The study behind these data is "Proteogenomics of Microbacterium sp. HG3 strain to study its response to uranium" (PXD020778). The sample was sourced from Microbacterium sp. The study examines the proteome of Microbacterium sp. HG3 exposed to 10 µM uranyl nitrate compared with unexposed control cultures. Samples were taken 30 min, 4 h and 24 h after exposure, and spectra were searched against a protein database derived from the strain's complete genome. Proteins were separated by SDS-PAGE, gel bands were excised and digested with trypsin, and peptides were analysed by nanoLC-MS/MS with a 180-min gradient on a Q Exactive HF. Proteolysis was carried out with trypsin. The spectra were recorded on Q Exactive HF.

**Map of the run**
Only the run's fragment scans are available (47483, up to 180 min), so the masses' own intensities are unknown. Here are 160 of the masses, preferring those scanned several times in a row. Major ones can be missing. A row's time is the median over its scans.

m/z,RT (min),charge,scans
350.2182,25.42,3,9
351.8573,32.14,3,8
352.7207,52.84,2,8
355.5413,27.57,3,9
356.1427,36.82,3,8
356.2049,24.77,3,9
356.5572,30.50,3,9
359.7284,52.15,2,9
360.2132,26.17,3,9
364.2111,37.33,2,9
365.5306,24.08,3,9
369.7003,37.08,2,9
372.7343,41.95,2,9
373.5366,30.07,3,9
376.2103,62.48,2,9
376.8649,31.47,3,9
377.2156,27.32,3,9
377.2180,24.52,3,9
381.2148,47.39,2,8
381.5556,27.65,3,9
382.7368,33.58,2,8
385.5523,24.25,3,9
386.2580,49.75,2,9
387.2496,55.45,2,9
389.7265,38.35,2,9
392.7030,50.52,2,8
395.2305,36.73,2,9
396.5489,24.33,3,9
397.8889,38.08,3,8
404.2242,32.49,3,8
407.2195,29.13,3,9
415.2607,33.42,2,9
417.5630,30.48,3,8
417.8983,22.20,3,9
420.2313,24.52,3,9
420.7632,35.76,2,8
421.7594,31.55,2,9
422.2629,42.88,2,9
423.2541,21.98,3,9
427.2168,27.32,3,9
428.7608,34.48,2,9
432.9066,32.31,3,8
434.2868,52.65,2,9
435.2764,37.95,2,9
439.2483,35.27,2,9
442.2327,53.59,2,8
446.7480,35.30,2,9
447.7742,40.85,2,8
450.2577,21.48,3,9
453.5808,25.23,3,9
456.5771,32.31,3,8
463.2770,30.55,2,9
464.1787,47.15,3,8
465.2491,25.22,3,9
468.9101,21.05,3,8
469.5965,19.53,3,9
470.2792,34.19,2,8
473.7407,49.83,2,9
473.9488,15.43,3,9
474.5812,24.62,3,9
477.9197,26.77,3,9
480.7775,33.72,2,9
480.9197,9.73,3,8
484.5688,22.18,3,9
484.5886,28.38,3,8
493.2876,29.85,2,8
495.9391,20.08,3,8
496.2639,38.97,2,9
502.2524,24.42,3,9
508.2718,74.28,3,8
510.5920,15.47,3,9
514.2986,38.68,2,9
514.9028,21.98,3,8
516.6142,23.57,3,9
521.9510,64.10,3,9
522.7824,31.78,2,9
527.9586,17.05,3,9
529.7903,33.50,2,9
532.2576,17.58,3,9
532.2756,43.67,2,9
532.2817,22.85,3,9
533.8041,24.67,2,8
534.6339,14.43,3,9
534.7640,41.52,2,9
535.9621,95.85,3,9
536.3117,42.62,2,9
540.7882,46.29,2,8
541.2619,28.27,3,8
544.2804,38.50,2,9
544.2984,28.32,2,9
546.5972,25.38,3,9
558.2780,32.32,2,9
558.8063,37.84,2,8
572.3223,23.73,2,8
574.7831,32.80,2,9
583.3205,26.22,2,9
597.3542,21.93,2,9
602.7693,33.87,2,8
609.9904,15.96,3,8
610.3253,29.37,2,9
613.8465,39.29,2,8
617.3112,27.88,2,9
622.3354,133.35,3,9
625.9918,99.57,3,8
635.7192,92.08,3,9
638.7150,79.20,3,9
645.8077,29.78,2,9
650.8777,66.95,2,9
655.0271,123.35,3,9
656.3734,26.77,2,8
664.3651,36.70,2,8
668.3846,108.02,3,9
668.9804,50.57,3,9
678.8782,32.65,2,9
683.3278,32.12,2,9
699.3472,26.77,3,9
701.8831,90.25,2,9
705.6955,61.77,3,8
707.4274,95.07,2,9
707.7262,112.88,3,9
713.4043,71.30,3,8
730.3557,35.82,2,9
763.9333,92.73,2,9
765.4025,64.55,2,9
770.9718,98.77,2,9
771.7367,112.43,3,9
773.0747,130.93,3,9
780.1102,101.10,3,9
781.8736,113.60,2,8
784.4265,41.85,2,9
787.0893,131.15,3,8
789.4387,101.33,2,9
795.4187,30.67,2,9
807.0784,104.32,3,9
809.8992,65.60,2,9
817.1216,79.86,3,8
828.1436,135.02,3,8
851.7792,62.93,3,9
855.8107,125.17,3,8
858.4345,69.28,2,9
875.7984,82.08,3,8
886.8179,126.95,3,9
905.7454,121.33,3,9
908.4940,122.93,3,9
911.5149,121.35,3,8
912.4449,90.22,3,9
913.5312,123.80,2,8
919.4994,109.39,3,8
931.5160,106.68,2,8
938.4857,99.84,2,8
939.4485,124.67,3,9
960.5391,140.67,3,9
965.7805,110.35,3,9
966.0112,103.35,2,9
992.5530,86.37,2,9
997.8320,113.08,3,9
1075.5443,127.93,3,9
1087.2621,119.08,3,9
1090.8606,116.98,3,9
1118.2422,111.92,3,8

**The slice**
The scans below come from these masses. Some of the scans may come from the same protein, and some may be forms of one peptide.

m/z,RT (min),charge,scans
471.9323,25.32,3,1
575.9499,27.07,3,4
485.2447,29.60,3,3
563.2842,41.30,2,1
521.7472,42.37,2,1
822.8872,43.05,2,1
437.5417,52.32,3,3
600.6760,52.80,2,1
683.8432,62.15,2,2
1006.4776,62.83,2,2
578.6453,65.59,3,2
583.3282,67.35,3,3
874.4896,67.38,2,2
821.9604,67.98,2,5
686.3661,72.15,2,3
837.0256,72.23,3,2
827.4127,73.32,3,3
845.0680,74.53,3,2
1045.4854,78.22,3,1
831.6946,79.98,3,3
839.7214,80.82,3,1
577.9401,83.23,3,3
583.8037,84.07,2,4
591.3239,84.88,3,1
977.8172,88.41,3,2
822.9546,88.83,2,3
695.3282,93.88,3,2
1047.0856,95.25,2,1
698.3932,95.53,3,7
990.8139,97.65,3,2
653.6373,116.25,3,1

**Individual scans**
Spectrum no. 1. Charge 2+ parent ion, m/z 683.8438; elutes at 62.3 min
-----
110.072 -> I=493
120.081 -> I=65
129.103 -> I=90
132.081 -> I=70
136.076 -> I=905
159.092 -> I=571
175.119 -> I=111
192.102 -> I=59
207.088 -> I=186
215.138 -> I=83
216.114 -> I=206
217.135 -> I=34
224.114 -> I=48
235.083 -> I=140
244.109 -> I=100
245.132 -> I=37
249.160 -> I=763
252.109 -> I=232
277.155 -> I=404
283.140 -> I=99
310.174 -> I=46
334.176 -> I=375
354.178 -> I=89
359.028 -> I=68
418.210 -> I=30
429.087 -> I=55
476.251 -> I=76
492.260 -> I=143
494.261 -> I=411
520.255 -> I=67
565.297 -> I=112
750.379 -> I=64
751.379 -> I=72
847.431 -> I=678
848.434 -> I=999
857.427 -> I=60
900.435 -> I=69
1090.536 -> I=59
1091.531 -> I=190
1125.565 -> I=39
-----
Assigned peaks: {"129.103": "y(1)-H2O", "136.076": "immonium Y", "159.092": "immonium W", "216.114": "GW-CO internal", "244.109": "GW internal", "249.160": "a(2)", "277.155": "b(2)", "283.140": "PGQ internal", "310.174": "y(2)", "334.176": "b(3)", "354.178": "PGQA internal", "476.251": "y(4)-H2O", "492.260": "a(4)", "494.261": "y(4)", "520.255": "b(4)", "565.297": "y(5)", "750.379": "y(7)", "847.431": "y(8)", "1090.536": "y(10)"}
Top candidate: YLGWPGQAPSYK (99%)

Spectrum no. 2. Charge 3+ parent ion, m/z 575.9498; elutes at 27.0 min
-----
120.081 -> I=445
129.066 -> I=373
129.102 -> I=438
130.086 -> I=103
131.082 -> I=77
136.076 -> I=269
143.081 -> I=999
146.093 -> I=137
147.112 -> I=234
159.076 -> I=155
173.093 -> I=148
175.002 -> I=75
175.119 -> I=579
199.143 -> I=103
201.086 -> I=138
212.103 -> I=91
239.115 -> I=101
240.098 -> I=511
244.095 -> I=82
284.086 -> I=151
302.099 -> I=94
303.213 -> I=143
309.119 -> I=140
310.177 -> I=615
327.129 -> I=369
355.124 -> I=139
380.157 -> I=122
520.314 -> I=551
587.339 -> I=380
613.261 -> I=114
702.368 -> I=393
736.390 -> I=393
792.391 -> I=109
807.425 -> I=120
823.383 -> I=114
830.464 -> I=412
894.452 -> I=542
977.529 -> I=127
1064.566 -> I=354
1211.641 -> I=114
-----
Assigned peaks: {"120.081": "immonium F", "143.081": "b(2)", "175.119": "y(1)", "244.095": "GDA internal", "284.086": "EGD-H2O internal", "302.099": "EGD internal", "303.213": "y(2)", "587.339": "y(4)", "702.368": "y(5)", "792.391": "y(13)++", "830.464": "y(6)", "977.529": "y(7)", "1064.566": "y(8)", "1211.641": "y(9)"}
Top candidate: AAEGDAFSFKDFHKR (99%)

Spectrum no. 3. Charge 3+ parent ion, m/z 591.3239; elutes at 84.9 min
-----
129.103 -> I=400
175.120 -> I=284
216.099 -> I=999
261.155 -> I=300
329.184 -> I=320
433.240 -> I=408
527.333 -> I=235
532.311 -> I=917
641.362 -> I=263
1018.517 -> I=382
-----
Assigned peaks: {"129.103": "y(1)-H2O", "216.099": "b(2)", "261.155": "y(2)", "329.184": "b(3)", "433.240": "y(4)", "532.311": "y(5)", "641.362": "b(6)", "1018.517": "y(11)"}
Top candidate: TNILQAIGSGADVVTANK (90%)

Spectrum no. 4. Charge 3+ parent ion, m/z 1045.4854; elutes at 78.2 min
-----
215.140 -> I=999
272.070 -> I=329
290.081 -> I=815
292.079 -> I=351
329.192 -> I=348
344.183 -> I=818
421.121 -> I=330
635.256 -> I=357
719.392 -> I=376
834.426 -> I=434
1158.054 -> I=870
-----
Assigned peaks: {"215.140": "b(2)", "272.070": "EC(+57.02)-H2O internal", "290.081": "EC(+57.02) internal", "329.192": "y(3)", "344.183": "b(3)", "719.392": "y(6)", "834.426": "y(7)"}
Top candidate: TLEC(+57.02)M(+15.99)IAPTNEGGIYYTGPTDDFSRPGR (60%)

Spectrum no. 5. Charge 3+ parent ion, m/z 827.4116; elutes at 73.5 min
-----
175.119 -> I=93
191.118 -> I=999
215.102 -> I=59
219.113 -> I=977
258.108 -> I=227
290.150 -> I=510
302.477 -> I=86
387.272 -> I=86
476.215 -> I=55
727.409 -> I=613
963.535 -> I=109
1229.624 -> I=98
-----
Assigned peaks: {"175.119": "y(1)", "191.118": "a(2)", "215.102": "DV internal", "219.113": "b(2)", "258.108": "AAD internal", "290.150": "b(3)", "387.272": "y(3)", "476.215": "b(5)", "727.409": "y(6)", "963.535": "y(8)"}
Top candidate: AFAADVDVVTFDHEHVPQDVLR (90%)

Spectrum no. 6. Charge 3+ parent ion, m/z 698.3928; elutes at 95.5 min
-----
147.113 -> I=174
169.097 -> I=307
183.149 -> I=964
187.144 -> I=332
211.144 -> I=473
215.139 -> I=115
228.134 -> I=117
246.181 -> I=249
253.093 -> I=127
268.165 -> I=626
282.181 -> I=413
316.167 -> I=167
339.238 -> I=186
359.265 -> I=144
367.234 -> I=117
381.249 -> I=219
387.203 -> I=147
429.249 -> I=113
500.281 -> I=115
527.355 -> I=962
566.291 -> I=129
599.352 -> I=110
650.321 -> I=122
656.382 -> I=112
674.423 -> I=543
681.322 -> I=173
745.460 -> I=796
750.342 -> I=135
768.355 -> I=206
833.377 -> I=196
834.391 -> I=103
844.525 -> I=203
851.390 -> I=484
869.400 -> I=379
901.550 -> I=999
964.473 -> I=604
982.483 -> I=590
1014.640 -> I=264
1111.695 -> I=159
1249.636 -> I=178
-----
Assigned peaks: {"147.113": "y(1)", "169.097": "PA internal", "183.149": "LP-CO internal", "187.144": "a(2)", "211.144": "LP internal", "215.139": "b(2)", "228.134": "GVA internal", "246.181": "y(2)", "253.093": "HD internal", "268.165": "PLG internal", "282.181": "PAI internal", "316.167": "AFP internal", "359.265": "y(3)", "367.234": "PLGV internal", "381.249": "LPLG internal", "387.203": "AFPA internal", "429.249": "FPAI internal", "527.355": "y(5)", "566.291": "b(5)", "674.423": "y(6)", "681.322": "b(6)", "745.460": "y(7)", "750.342": "b(7)-H2O", "768.355": "b(7)", "844.525": "y(8)", "851.390": "b(8)-H2O", "869.400": "b(8)", "901.550": "y(9)", "964.473": "b(9)-H2O", "982.483": "b(9)", "1014.640": "y(10)", "1111.695": "y(11)", "1249.636": "b(12)"}
Top candidate: TLDVHDSTLPLGVAFPAIVK (99%)

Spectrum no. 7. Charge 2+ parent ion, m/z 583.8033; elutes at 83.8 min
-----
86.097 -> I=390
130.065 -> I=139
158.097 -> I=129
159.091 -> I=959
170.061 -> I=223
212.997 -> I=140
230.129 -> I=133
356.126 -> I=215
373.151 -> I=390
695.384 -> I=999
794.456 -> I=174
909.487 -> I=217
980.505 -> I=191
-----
Assigned peaks: {"86.097": "immonium L/I", "159.091": "immonium W", "230.129": "a(2)", "373.151": "b(3)", "695.384": "y(5)", "794.456": "y(6)", "909.487": "y(7)", "980.505": "y(8)"}
Top candidate: WADVPFYLR (99%)

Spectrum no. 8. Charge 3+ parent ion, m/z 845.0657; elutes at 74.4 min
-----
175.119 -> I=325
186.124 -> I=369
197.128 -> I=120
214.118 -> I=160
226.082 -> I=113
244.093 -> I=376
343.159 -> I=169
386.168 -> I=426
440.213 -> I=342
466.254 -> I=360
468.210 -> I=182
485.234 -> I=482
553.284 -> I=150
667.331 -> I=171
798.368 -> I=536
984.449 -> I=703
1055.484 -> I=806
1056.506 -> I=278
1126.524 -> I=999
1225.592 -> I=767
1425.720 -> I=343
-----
Assigned peaks: {"175.119": "y(1)", "186.124": "NV-CO internal", "214.118": "NV internal", "226.082": "EN-H2O internal", "244.093": "EN internal", "343.159": "ENV internal", "386.168": "b(4)", "466.254": "y(4)", "468.210": "b(5)-NH3", "485.234": "b(5)", "553.284": "y(5)", "667.331": "y(6)", "798.368": "y(7)", "984.449": "y(8)", "1055.484": "y(9)", "1126.524": "y(10)", "1225.592": "y(11)", "1425.720": "y(13)"}
Top candidate: AAENVASGYSSATVVAAWMNSPGHR (99%)

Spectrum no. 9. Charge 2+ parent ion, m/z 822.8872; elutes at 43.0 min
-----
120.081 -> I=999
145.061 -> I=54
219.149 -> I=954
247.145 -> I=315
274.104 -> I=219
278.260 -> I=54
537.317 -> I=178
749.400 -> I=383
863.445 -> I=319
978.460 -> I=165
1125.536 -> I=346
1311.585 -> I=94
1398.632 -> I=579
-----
Assigned peaks: {"120.081": "immonium F", "145.061": "SG internal", "219.149": "a(2)", "247.145": "b(2)", "274.104": "SGE internal", "537.317": "y(4)", "749.400": "y(6)", "863.445": "y(7)", "978.460": "y(8)", "1125.536": "y(9)", "1311.585": "y(11)", "1398.632": "y(12)"}
Top candidate: FVSGEFDNPDSFRK (99%)

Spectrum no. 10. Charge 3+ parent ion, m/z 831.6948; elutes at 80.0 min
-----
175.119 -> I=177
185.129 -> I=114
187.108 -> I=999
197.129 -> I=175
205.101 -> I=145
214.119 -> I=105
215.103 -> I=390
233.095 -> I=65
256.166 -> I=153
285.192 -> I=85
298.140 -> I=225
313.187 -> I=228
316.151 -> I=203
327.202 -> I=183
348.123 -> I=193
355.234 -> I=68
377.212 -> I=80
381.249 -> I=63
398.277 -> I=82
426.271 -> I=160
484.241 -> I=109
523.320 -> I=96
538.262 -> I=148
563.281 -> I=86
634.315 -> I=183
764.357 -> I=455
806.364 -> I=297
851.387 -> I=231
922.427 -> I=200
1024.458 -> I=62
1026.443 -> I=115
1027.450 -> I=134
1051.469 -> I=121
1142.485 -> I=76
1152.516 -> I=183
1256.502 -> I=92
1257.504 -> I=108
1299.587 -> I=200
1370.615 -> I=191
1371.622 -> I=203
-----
Assigned peaks: {"175.119": "y(1)", "187.108": "a(2)", "205.101": "TM-CO internal", "215.103": "b(2)", "233.095": "TM internal", "298.140": "b(3)-H2O", "316.151": "b(3)", "348.123": "TMD internal", "538.262": "y(4)", "764.357": "y(6)", "851.387": "y(7)", "922.427": "y(8)", "1051.469": "y(9)", "1152.516": "y(10)", "1299.587": "y(11)", "1370.615": "y(12)", "1371.622": "y(12) isotope"}
Top candidate: DVTMDFGYGHAFTEASPEAYER (99%)

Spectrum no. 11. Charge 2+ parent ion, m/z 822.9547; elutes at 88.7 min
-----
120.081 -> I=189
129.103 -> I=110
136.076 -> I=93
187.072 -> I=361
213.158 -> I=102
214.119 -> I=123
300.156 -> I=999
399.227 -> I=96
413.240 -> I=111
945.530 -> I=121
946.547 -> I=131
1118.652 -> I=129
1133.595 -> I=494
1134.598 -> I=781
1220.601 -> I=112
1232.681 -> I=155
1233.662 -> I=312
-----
Assigned peaks: {"129.103": "y(1)-H2O", "187.072": "b(2)", "213.158": "LV internal", "214.119": "AAA internal", "300.156": "b(3)", "413.240": "b(4)", "945.530": "y(11)", "1133.595": "y(13)", "1232.681": "y(14)"}
Top candidate: EGLLVGMSSGAAVAAALK (90%)

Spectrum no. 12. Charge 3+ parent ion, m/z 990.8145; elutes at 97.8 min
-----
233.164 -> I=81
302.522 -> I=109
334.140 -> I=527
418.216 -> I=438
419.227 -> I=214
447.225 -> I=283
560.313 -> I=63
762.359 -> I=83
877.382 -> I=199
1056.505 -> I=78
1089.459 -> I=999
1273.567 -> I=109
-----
Assigned peaks: {"334.140": "b(3)", "418.216": "y(3)", "419.227": "a(4)", "447.225": "b(4)", "560.313": "b(5)", "762.359": "y(7)", "877.382": "y(8)", "1089.459": "y(10)", "1273.567": "y(12)"}
Top candidate: ADFILANDPDADRLAVAIPDDSAADGWR (80%); alternatively ADFILANDPDADRLAVAIPDDSAEGGWR (10%)

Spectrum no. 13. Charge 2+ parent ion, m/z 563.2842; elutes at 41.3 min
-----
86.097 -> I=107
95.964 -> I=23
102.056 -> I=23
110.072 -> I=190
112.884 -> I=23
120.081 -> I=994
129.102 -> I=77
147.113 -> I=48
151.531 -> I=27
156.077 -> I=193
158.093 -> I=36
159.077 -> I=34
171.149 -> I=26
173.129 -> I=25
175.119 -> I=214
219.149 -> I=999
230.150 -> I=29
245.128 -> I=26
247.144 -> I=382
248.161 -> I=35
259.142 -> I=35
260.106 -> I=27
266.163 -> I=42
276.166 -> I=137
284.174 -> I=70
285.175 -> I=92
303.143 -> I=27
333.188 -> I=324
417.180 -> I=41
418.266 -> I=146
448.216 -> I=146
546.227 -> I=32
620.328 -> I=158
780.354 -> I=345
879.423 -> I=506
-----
Assigned peaks: {"86.097": "immonium L/I", "120.081": "immonium F", "129.102": "y(1)-H2O", "147.113": "y(1)", "219.149": "a(2)", "230.150": "y(2)-H2O", "247.144": "b(2)", "248.161": "y(2)", "260.106": "VC(+57.02) internal", "418.266": "y(4)", "620.328": "y(6)", "780.354": "y(7)", "879.423": "y(8)"}
Top candidate: FVVC(+57.02)SDGLTK (99%)

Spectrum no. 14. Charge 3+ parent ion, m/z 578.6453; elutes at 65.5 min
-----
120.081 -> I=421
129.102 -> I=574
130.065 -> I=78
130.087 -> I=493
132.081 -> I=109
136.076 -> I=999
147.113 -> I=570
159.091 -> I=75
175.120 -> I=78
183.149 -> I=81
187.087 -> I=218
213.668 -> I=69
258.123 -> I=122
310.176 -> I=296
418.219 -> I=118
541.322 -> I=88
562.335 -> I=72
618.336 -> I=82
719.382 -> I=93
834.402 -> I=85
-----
Assigned peaks: no ion series assigned
Top candidate: unknown

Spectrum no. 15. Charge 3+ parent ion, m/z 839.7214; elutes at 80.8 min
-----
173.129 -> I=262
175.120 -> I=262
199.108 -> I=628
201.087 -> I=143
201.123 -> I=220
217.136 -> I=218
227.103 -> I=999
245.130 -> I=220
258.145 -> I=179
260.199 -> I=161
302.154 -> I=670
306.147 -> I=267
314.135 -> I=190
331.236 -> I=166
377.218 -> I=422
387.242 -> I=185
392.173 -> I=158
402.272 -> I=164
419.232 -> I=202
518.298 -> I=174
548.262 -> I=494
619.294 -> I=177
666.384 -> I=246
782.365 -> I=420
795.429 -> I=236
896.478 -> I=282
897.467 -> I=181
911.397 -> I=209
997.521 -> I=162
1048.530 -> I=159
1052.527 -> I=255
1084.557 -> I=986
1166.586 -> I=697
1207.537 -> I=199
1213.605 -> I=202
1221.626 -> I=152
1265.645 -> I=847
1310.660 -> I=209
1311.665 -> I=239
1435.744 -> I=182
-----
Assigned peaks: {"173.129": "a(2)", "201.123": "b(2)", "258.145": "b(3)", "260.199": "y(2)", "306.147": "TGF internal", "314.135": "PES internal", "331.236": "y(3)", "402.272": "y(4)", "419.232": "TGFL internal", "518.298": "b(5)", "666.384": "y(6)", "795.429": "y(7)", "896.478": "y(8)", "997.521": "y(9)", "1084.557": "y(10)", "1207.537": "b(11)", "1213.605": "y(11)", "1310.660": "y(12)", "1311.665": "y(12) isotope"}
Top candidate: VTGFLEEEGMNPESTTETYAAIK (90%)

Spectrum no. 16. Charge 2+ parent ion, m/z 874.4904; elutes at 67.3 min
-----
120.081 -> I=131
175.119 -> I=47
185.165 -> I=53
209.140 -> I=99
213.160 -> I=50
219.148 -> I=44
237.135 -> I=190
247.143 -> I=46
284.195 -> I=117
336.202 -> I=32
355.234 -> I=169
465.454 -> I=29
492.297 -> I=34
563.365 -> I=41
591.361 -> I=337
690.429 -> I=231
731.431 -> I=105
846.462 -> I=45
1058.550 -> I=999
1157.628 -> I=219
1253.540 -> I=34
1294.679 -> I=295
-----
Assigned peaks: {"175.119": "y(1)", "185.165": "a(2)", "209.140": "VH-CO internal", "213.160": "b(2)", "237.135": "VH internal", "284.195": "b(3)", "336.202": "VHV internal", "355.234": "b(4)", "563.365": "a(6)", "591.361": "b(6)", "690.429": "b(7)", "846.462": "y(8)", "1058.550": "y(10)", "1294.679": "y(12)"}
Top candidate: VLAAVHVPDDLSLATAR (99%)

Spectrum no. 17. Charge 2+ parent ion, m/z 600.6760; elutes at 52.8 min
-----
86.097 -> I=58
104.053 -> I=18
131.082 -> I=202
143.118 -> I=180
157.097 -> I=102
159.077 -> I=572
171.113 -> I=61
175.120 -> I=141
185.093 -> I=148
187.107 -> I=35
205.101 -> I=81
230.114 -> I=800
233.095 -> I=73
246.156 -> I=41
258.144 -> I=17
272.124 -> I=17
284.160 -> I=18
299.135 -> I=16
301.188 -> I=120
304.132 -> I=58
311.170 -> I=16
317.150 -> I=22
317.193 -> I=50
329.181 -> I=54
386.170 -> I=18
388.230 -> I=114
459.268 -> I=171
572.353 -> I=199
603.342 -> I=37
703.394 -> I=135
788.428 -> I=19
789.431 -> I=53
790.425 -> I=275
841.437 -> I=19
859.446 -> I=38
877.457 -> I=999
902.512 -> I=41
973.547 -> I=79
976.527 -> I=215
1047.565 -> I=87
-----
Assigned peaks: no ion series assigned
Top candidate: unidentified

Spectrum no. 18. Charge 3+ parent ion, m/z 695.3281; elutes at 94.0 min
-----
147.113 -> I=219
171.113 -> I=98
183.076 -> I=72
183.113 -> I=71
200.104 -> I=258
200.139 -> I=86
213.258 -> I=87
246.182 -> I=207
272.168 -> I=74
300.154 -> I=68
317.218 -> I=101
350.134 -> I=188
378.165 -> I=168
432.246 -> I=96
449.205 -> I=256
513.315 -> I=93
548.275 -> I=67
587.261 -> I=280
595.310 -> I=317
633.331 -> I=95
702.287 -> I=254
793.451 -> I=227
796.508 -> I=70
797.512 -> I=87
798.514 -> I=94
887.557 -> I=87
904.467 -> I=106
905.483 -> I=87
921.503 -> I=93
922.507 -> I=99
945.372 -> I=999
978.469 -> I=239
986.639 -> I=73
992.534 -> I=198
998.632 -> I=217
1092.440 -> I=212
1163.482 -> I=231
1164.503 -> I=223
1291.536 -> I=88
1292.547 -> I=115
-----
Assigned peaks: {"147.113": "y(1)", "171.113": "AV internal", "200.104": "AQ internal", "246.182": "y(2)", "317.218": "y(3)", "350.134": "YDA internal", "378.165": "VYD internal", "432.246": "y(4)", "449.205": "VYDA internal", "587.261": "b(4)", "595.310": "y(5)", "702.287": "b(5)", "793.451": "y(7)", "921.503": "y(8)", "922.507": "y(8) isotope", "945.372": "b(7)", "992.534": "y(9)", "1092.440": "b(8)", "1163.482": "b(9)", "1291.536": "b(10)", "1292.547": "b(10) isotope"}
Top candidate: RDWEDQDFAQVVYDAVK (99%)

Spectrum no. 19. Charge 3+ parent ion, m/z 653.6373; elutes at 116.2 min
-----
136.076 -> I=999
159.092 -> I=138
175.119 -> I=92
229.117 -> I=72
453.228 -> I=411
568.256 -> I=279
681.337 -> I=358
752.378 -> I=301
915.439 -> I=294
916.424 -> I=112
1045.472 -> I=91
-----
Assigned peaks: {"136.076": "immonium Y", "159.092": "immonium W", "175.119": "y(1)", "229.117": "b(2)", "453.228": "y(3)", "568.256": "y(4)", "681.337": "y(5)", "752.378": "y(6)"}
Top candidate: LDGTGVWDAEYALDFMR (90%)

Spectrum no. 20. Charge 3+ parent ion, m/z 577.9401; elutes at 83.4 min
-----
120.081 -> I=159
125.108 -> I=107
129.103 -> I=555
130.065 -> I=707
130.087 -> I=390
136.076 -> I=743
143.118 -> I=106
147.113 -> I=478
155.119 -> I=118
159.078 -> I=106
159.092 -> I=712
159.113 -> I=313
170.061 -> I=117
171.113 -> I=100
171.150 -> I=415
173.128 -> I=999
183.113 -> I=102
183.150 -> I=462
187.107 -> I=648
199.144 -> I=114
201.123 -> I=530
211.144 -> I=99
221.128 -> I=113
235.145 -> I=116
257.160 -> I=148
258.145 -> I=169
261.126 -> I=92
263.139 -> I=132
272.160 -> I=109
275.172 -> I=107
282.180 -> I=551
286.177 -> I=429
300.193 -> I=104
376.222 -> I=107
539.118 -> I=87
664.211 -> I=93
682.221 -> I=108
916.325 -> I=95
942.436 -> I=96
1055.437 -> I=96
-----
Assigned peaks: no ion series assigned
Top candidate: unassigned

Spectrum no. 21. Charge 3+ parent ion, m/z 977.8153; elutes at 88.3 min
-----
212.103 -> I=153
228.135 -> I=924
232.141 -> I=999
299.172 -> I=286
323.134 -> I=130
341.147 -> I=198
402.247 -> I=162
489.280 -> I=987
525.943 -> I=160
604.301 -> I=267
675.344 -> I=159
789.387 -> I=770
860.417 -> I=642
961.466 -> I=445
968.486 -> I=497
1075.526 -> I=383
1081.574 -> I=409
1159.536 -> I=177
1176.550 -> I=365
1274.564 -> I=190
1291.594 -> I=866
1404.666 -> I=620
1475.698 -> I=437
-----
Assigned peaks: no ion series assigned
Top candidate: no confident match

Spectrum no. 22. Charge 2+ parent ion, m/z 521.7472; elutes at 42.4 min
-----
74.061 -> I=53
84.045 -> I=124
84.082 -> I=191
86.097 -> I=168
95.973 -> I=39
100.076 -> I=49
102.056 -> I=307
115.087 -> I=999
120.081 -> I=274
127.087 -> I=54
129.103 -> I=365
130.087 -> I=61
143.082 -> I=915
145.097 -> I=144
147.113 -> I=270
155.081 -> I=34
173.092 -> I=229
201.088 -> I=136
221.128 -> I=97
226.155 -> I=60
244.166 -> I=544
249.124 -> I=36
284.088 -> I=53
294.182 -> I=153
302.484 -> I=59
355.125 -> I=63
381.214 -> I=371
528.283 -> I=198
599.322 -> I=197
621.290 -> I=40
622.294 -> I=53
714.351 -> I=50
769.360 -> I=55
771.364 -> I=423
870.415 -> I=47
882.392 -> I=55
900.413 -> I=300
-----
Against scan 2, the neutral mass is about 683.35 Da lighter. The peaks in common include that scan's b(2). Shifted by that mass: scan 2's y(6) to 147.113 (y(1) here), y(7) to 294.182 (y(2) here), y(8) to 381.214 (y(3) here), y(9) to 528.283 (y(4) here).
Assigned peaks: {"84.045": "immonium E-H2O", "84.082": "immonium K-NH3", "102.056": "immonium E", "115.087": "a(2)", "120.081": "immonium F", "129.103": "y(1)-H2O", "130.087": "y(1)-NH3", "143.082": "b(2)", "147.113": "y(1)", "173.092": "AE-CO internal", "201.088": "AE internal", "294.182": "y(2)", "381.214": "y(3)", "528.283": "y(4)", "599.322": "y(5)", "714.351": "y(6)", "771.364": "y(7)", "882.392": "y(8)-H2O", "900.413": "y(8)"}
Top candidate: AAEGDAFSFK (99%)

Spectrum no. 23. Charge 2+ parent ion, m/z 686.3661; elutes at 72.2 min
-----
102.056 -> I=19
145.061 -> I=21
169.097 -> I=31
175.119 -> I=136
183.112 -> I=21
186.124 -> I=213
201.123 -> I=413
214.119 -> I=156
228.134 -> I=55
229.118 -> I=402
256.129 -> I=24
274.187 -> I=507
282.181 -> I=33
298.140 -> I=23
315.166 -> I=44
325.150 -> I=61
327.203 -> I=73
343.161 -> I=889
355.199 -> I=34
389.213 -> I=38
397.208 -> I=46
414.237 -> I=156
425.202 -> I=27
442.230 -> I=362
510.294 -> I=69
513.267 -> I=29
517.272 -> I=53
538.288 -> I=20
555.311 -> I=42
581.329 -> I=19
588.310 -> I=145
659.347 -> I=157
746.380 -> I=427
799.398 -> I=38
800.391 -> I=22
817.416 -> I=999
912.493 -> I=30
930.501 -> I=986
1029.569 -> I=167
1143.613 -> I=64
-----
Assigned peaks: {"175.119": "y(1)", "186.124": "NV-CO internal", "201.123": "a(2)", "214.119": "NV internal", "228.134": "LN internal", "229.118": "b(2)", "274.187": "y(2)", "315.166": "a(3)", "325.150": "b(3)-H2O", "327.203": "LNV internal", "343.161": "b(3)", "389.213": "y(3)", "414.237": "a(4)", "425.202": "b(4)-NH3", "442.230": "b(4)", "517.272": "y(4)", "538.288": "b(5)-NH3", "555.311": "b(5)", "588.310": "y(5)", "659.347": "y(6)", "746.380": "y(7)", "799.398": "y(8)-H2O", "800.391": "y(8)-NH3", "817.416": "y(8)", "912.493": "y(9)-H2O", "930.501": "y(9)", "1029.569": "y(10)", "1143.613": "y(11)"}
Top candidate: DLNVIASAAQDVR (99%)

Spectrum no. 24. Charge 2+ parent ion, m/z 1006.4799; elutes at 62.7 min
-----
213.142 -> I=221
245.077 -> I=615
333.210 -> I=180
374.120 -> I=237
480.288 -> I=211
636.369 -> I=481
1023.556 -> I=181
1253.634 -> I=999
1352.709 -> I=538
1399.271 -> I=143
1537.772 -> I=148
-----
Assigned peaks: {"245.077": "b(2)", "333.210": "y(3)", "374.120": "b(3)", "480.288": "y(4)", "636.369": "y(6)", "1023.556": "y(10)", "1253.634": "y(12)", "1352.709": "y(13)", "1537.772": "y(15)"}
Top candidate: DEETGQVTESSNVGVFSVK (99%)

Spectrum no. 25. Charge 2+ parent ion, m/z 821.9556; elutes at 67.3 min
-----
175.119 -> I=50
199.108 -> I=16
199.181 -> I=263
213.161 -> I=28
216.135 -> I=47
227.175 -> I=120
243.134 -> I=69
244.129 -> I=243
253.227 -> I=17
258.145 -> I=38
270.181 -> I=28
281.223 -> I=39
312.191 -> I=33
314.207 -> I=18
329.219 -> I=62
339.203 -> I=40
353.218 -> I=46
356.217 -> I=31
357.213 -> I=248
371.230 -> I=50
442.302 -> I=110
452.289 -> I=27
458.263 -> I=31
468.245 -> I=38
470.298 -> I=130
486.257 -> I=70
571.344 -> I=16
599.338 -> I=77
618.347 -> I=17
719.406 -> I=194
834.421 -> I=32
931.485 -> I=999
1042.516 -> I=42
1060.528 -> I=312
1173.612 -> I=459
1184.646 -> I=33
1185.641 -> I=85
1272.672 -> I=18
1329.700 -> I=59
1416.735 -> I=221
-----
Assigned peaks: {"175.119": "y(1)", "199.181": "a(2)", "213.161": "VL internal", "227.175": "b(2)", "243.134": "LE internal", "244.129": "SGV internal", "258.145": "ISG internal", "270.181": "GVL internal", "314.207": "b(3)", "353.218": "b(4)-H2O", "357.213": "ISGV internal", "371.230": "b(4)", "442.302": "a(5)", "452.289": "b(5)-H2O", "470.298": "b(5)", "719.406": "y(7)", "931.485": "y(9)", "1042.516": "y(10)-H2O", "1060.528": "y(10)", "1173.612": "y(11)", "1272.672": "y(12)", "1329.700": "y(13)", "1416.735": "y(14)"}
Top candidate: LISGVLEPDTGTALTR (99%)

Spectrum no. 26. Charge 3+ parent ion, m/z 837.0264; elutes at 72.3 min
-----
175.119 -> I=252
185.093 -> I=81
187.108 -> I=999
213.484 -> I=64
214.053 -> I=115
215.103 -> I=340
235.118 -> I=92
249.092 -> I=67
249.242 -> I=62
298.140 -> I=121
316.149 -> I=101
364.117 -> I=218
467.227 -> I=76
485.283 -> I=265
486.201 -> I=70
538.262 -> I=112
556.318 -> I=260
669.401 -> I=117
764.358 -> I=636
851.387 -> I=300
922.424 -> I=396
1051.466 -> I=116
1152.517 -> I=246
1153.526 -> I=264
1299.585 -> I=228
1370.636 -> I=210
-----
Against scan 10, the neutral mass is about 15.99 Da heavier. Recurring here: that scan's y(4), y(6), y(7), y(8), y(9), y(10), y(11) and y(12).
Assigned peaks: {"175.119": "y(1)", "185.093": "SP internal", "187.108": "a(2)", "215.103": "b(2)", "249.092": "TM(+15.99) internal", "298.140": "b(3)-H2O", "316.149": "b(3)", "364.117": "TM(+15.99)D internal", "467.227": "y(3)", "538.262": "y(4)", "764.358": "y(6)", "851.387": "y(7)", "922.424": "y(8)", "1051.466": "y(9)", "1152.517": "y(10)", "1153.526": "y(10) isotope", "1299.585": "y(11)", "1370.636": "y(12)"}
Top candidate: DVTM(+15.99)DFGYGHAFTEASPEAYER (99%)

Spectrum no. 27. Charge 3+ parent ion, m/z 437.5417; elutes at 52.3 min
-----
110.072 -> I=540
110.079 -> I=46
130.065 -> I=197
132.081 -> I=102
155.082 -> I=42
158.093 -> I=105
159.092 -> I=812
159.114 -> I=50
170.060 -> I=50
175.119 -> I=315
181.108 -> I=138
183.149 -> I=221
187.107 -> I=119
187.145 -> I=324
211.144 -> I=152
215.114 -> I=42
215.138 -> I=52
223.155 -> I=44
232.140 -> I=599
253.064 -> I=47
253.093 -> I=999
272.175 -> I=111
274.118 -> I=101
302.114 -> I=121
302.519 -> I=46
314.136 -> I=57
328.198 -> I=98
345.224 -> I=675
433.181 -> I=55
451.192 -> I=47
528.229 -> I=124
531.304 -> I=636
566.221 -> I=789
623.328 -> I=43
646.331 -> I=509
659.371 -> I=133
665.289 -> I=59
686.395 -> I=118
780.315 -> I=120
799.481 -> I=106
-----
Assigned peaks: {"110.072": "immonium H", "158.093": "y(1)-NH3", "159.092": "immonium W", "175.119": "y(1)", "215.114": "y(2)-NH3", "232.140": "y(2)", "253.093": "b(2)", "274.118": "DW-CO internal", "302.114": "DW internal", "314.136": "DPT internal", "328.198": "y(3)-NH3", "345.224": "y(3)", "433.181": "b(4)-H2O", "451.192": "b(4)", "528.229": "PTDVD internal", "531.304": "y(4)", "566.221": "b(5)", "646.331": "y(5)", "665.289": "b(6)", "780.315": "b(7)"}
Top candidate: HDPTDVDWLGR (99%)

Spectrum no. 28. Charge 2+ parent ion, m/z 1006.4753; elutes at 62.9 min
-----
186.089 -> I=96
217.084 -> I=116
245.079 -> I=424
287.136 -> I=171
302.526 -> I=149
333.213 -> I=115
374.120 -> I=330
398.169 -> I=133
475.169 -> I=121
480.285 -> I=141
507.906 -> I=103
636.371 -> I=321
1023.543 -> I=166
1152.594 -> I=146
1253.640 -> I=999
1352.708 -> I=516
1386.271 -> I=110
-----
Same precursor as scan 24 and at about the same time. The peaks in common include scan 24's b(2), b(3), y(3), y(4), y(6), y(10), y(12) and y(13).
Assigned peaks: {"186.089": "GQ internal", "217.084": "a(2)", "245.079": "b(2)", "287.136": "TGQ internal", "333.213": "y(3)", "374.120": "b(3)", "475.169": "b(4)", "480.285": "y(4)", "636.371": "y(6)", "1023.543": "y(10)", "1152.594": "y(11)", "1253.640": "y(12)", "1352.708": "y(13)"}
Top candidate: DEETGQVTESSNVGVFSVK (99%)

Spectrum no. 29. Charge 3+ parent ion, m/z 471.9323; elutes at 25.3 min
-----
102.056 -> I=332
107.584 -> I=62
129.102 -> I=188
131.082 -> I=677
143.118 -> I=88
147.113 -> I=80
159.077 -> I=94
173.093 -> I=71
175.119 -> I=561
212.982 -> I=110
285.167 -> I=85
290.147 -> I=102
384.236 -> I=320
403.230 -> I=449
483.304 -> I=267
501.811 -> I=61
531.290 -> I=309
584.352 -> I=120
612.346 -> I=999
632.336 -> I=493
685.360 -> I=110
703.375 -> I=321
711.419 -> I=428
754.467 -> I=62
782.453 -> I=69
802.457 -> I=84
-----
Assigned peaks: {"102.056": "immonium E", "173.093": "AT internal", "175.119": "y(1)", "285.167": "b(2)", "290.147": "y(2)", "384.236": "b(3)", "403.230": "y(3)", "483.304": "b(4)", "531.290": "y(4)", "584.352": "a(5)", "612.346": "b(5)", "632.336": "y(5)", "685.360": "y(6)-H2O", "703.375": "y(6)", "711.419": "b(6)", "782.453": "b(7)"}
Top candidate: RQVVEVATQIDR (99%)

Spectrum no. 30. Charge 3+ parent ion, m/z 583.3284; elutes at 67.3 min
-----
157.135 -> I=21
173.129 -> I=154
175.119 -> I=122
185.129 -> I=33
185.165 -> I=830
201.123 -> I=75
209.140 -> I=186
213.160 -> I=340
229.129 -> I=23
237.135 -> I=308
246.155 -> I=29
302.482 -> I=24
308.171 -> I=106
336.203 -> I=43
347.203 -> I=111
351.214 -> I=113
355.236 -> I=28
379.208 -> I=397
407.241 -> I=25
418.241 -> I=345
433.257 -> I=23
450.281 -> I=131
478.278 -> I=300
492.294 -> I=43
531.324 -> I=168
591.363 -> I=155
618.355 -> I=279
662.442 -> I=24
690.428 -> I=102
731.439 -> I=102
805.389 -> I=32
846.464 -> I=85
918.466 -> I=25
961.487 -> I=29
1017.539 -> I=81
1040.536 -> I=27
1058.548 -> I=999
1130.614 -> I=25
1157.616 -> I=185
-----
Same neutral mass as scan 16, at another charge and at about the same time. The peaks in common include scan 16's b(2), b(4), b(6), b(7), y(1), y(8) and y(10).
Assigned peaks: {"157.135": "LA-CO internal", "173.129": "LS-CO internal", "175.119": "y(1)", "185.129": "LA internal", "185.165": "a(2)", "201.123": "LS internal", "209.140": "VH-CO internal", "213.160": "b(2)", "229.129": "y(2)-NH3", "237.135": "VH internal", "246.155": "y(2)", "308.171": "AVH internal", "336.203": "VHV internal", "347.203": "y(3)", "355.236": "b(4)", "379.208": "AAVH internal", "407.241": "AVHV internal", "418.241": "y(4)", "433.257": "VHVP internal", "531.324": "y(5)", "591.363": "b(6)", "618.355": "y(6)", "690.428": "b(7)", "731.439": "y(7)", "846.464": "y(8)", "961.487": "y(9)", "1017.539": "b(10)", "1040.536": "y(10)-H2O", "1058.548": "y(10)", "1130.614": "b(11)", "1157.616": "y(11)"}
Top candidate: VLAAVHVPDDLSLATAR (98%)

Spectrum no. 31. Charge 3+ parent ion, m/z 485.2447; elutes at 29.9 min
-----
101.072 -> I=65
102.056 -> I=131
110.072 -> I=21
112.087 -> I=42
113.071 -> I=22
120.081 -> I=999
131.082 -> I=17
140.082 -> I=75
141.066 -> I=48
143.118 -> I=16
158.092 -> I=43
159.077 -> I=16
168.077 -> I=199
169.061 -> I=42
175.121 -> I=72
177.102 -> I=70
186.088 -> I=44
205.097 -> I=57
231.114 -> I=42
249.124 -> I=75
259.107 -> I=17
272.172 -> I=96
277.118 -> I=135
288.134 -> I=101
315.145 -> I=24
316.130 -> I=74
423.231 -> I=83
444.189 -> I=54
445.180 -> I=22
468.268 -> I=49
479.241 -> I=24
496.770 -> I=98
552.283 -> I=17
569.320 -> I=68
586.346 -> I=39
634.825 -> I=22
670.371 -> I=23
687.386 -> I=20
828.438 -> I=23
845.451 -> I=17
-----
Assigned peaks: {"101.072": "a(1)", "102.056": "immonium E", "112.087": "immonium R-NH3", "120.081": "immonium F", "131.082": "GT-CO internal", "141.066": "GT-H2O internal", "158.092": "a(2)", "159.077": "GT internal", "168.077": "b(2)-H2O", "169.061": "b(2)-NH3", "175.121": "y(1)", "177.102": "GF-CO internal", "186.088": "b(2)", "205.097": "GF internal", "249.124": "FE-CO internal", "259.107": "FE-H2O internal", "272.172": "y(2)", "277.118": "FE internal", "315.145": "b(3)-H2O", "316.130": "b(3)-NH3", "423.231": "y(8)++", "444.189": "b(4)-H2O", "445.180": "b(4)-NH3", "468.268": "y(4)-NH3", "479.241": "p-H2O+++", "496.770": "y(9)++", "552.283": "y(10)-H2O++", "569.320": "y(5)-NH3", "586.346": "y(5)", "634.825": "y(11)++", "670.371": "y(6)-NH3", "687.386": "y(6)", "828.438": "y(8)-NH3", "845.451": "y(8)"}
Top candidate: QGFEFGTTTGRPR (99%)

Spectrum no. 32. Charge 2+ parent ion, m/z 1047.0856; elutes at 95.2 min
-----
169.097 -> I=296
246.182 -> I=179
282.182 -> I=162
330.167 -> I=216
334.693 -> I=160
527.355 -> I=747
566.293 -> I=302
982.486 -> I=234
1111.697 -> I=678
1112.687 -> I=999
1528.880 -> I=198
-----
Same neutral mass as scan 6, at another charge and at about the same time. Recurring here: scan 6's b(5), b(9), y(2), y(5) and y(11).
Assigned peaks: {"169.097": "PA internal", "246.182": "y(2)", "282.182": "PAI internal", "330.167": "b(3)", "527.355": "y(5)", "566.293": "b(5)", "982.486": "b(9)", "1111.697": "y(11)"}
Top candidate: TLDVHDSTLPLGVAFPAIVK (90%)

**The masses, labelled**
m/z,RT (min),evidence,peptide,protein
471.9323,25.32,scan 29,RQVVEVATQIDR,DUF885 domain-containing protein (A0A4Y4B987)
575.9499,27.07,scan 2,AAEGDAFSFKDFHKR,DUF885 domain-containing protein (A0A4Y4B987)
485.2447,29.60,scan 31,QGFEFGTTTGRPR,Adenylosuccinate synthase (A0ACD4B5X1)
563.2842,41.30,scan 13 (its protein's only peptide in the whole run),FVVC(+57.02)SDGLTK,Protein phosphatase (A0A147ESK4) (rests on one peptide)
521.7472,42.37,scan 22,AAEGDAFSFK,DUF885 domain-containing protein (A0A4Y4B987)
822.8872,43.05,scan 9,FVSGEFDNPDSFRK,zwf
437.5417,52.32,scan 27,HDPTDVDWLGR,-
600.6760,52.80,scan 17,no label,-
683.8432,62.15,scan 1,YLGWPGQAPSYK,DUF885 domain-containing protein (A0A4Y4B987)
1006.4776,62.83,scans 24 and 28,DEETGQVTESSNVGVFSVK,-
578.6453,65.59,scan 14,no label,-
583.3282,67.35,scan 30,VLAAVHVPDDLSLATAR,zwf
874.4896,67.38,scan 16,VLAAVHVPDDLSLATAR,zwf
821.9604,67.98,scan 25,LISGVLEPDTGTALTR,-
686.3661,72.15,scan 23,DLNVIASAAQDVR,DUF885 domain-containing protein (A0A4Y4B987)
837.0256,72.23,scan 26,DVTM(+15.99)DFGYGHAFTEASPEAYER,zwf
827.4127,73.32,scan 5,AFAADVDVVTFDHEHVPQDVLR,purK
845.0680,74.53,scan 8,AAENVASGYSSATVVAAWMNSPGHR,-
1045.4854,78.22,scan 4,TLEC(+57.02)M(+15.99)IAPTNEGGIYYTGPTDDFSRPGR (uncertain),"a variant or close relative of DUF885 domain-containing protein (A0A4Y4B987), if the peptide is right"
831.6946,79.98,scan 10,DVTMDFGYGHAFTEASPEAYER,zwf
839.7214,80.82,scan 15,VTGFLEEEGMNPESTTETYAAIK,zwf
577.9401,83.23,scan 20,no label,-
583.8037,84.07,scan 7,WADVPFYLR,zwf
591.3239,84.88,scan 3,TNILQAIGSGADVVTANK,-
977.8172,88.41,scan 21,no label,-
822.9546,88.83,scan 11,EGLLVGMSSGAAVAAALK,cysK
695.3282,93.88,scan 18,RDWEDQDFAQVVYDAVK,zwf
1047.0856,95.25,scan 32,TLDVHDSTLPLGVAFPAIVK,-
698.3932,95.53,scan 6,TLDVHDSTLPLGVAFPAIVK,-
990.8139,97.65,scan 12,ADFILANDPDADRLAVAIPDDSAADGWR (uncertain),-
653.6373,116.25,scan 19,LDGTGVWDAEYALDFMR,DUF885 domain-containing protein (A0A4Y4B987)

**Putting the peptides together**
- Scans 1, 2, 19, 22, 23 and 29: 6 peptides of DUF885 domain-containing protein (MLI01_18650, A0A4Y4B987, Microbacterium maritypicum). These scans cover residues 100-112, 160-171, 466-482, 499-510 and 525-539 of its 558 residues. Scan 4 may belong here too.
- Scans 7, 9, 10, 15, 16, 18, 26 and 30: 6 peptides of Glucose-6-phosphate dehydrogenase (zwf, A0ACD4BAP3, Microbacterium maritypicum). These scans cover residues 68-84, 105-118, 297-313, 326-348, 356-364 and 428-449 of its 516 residues.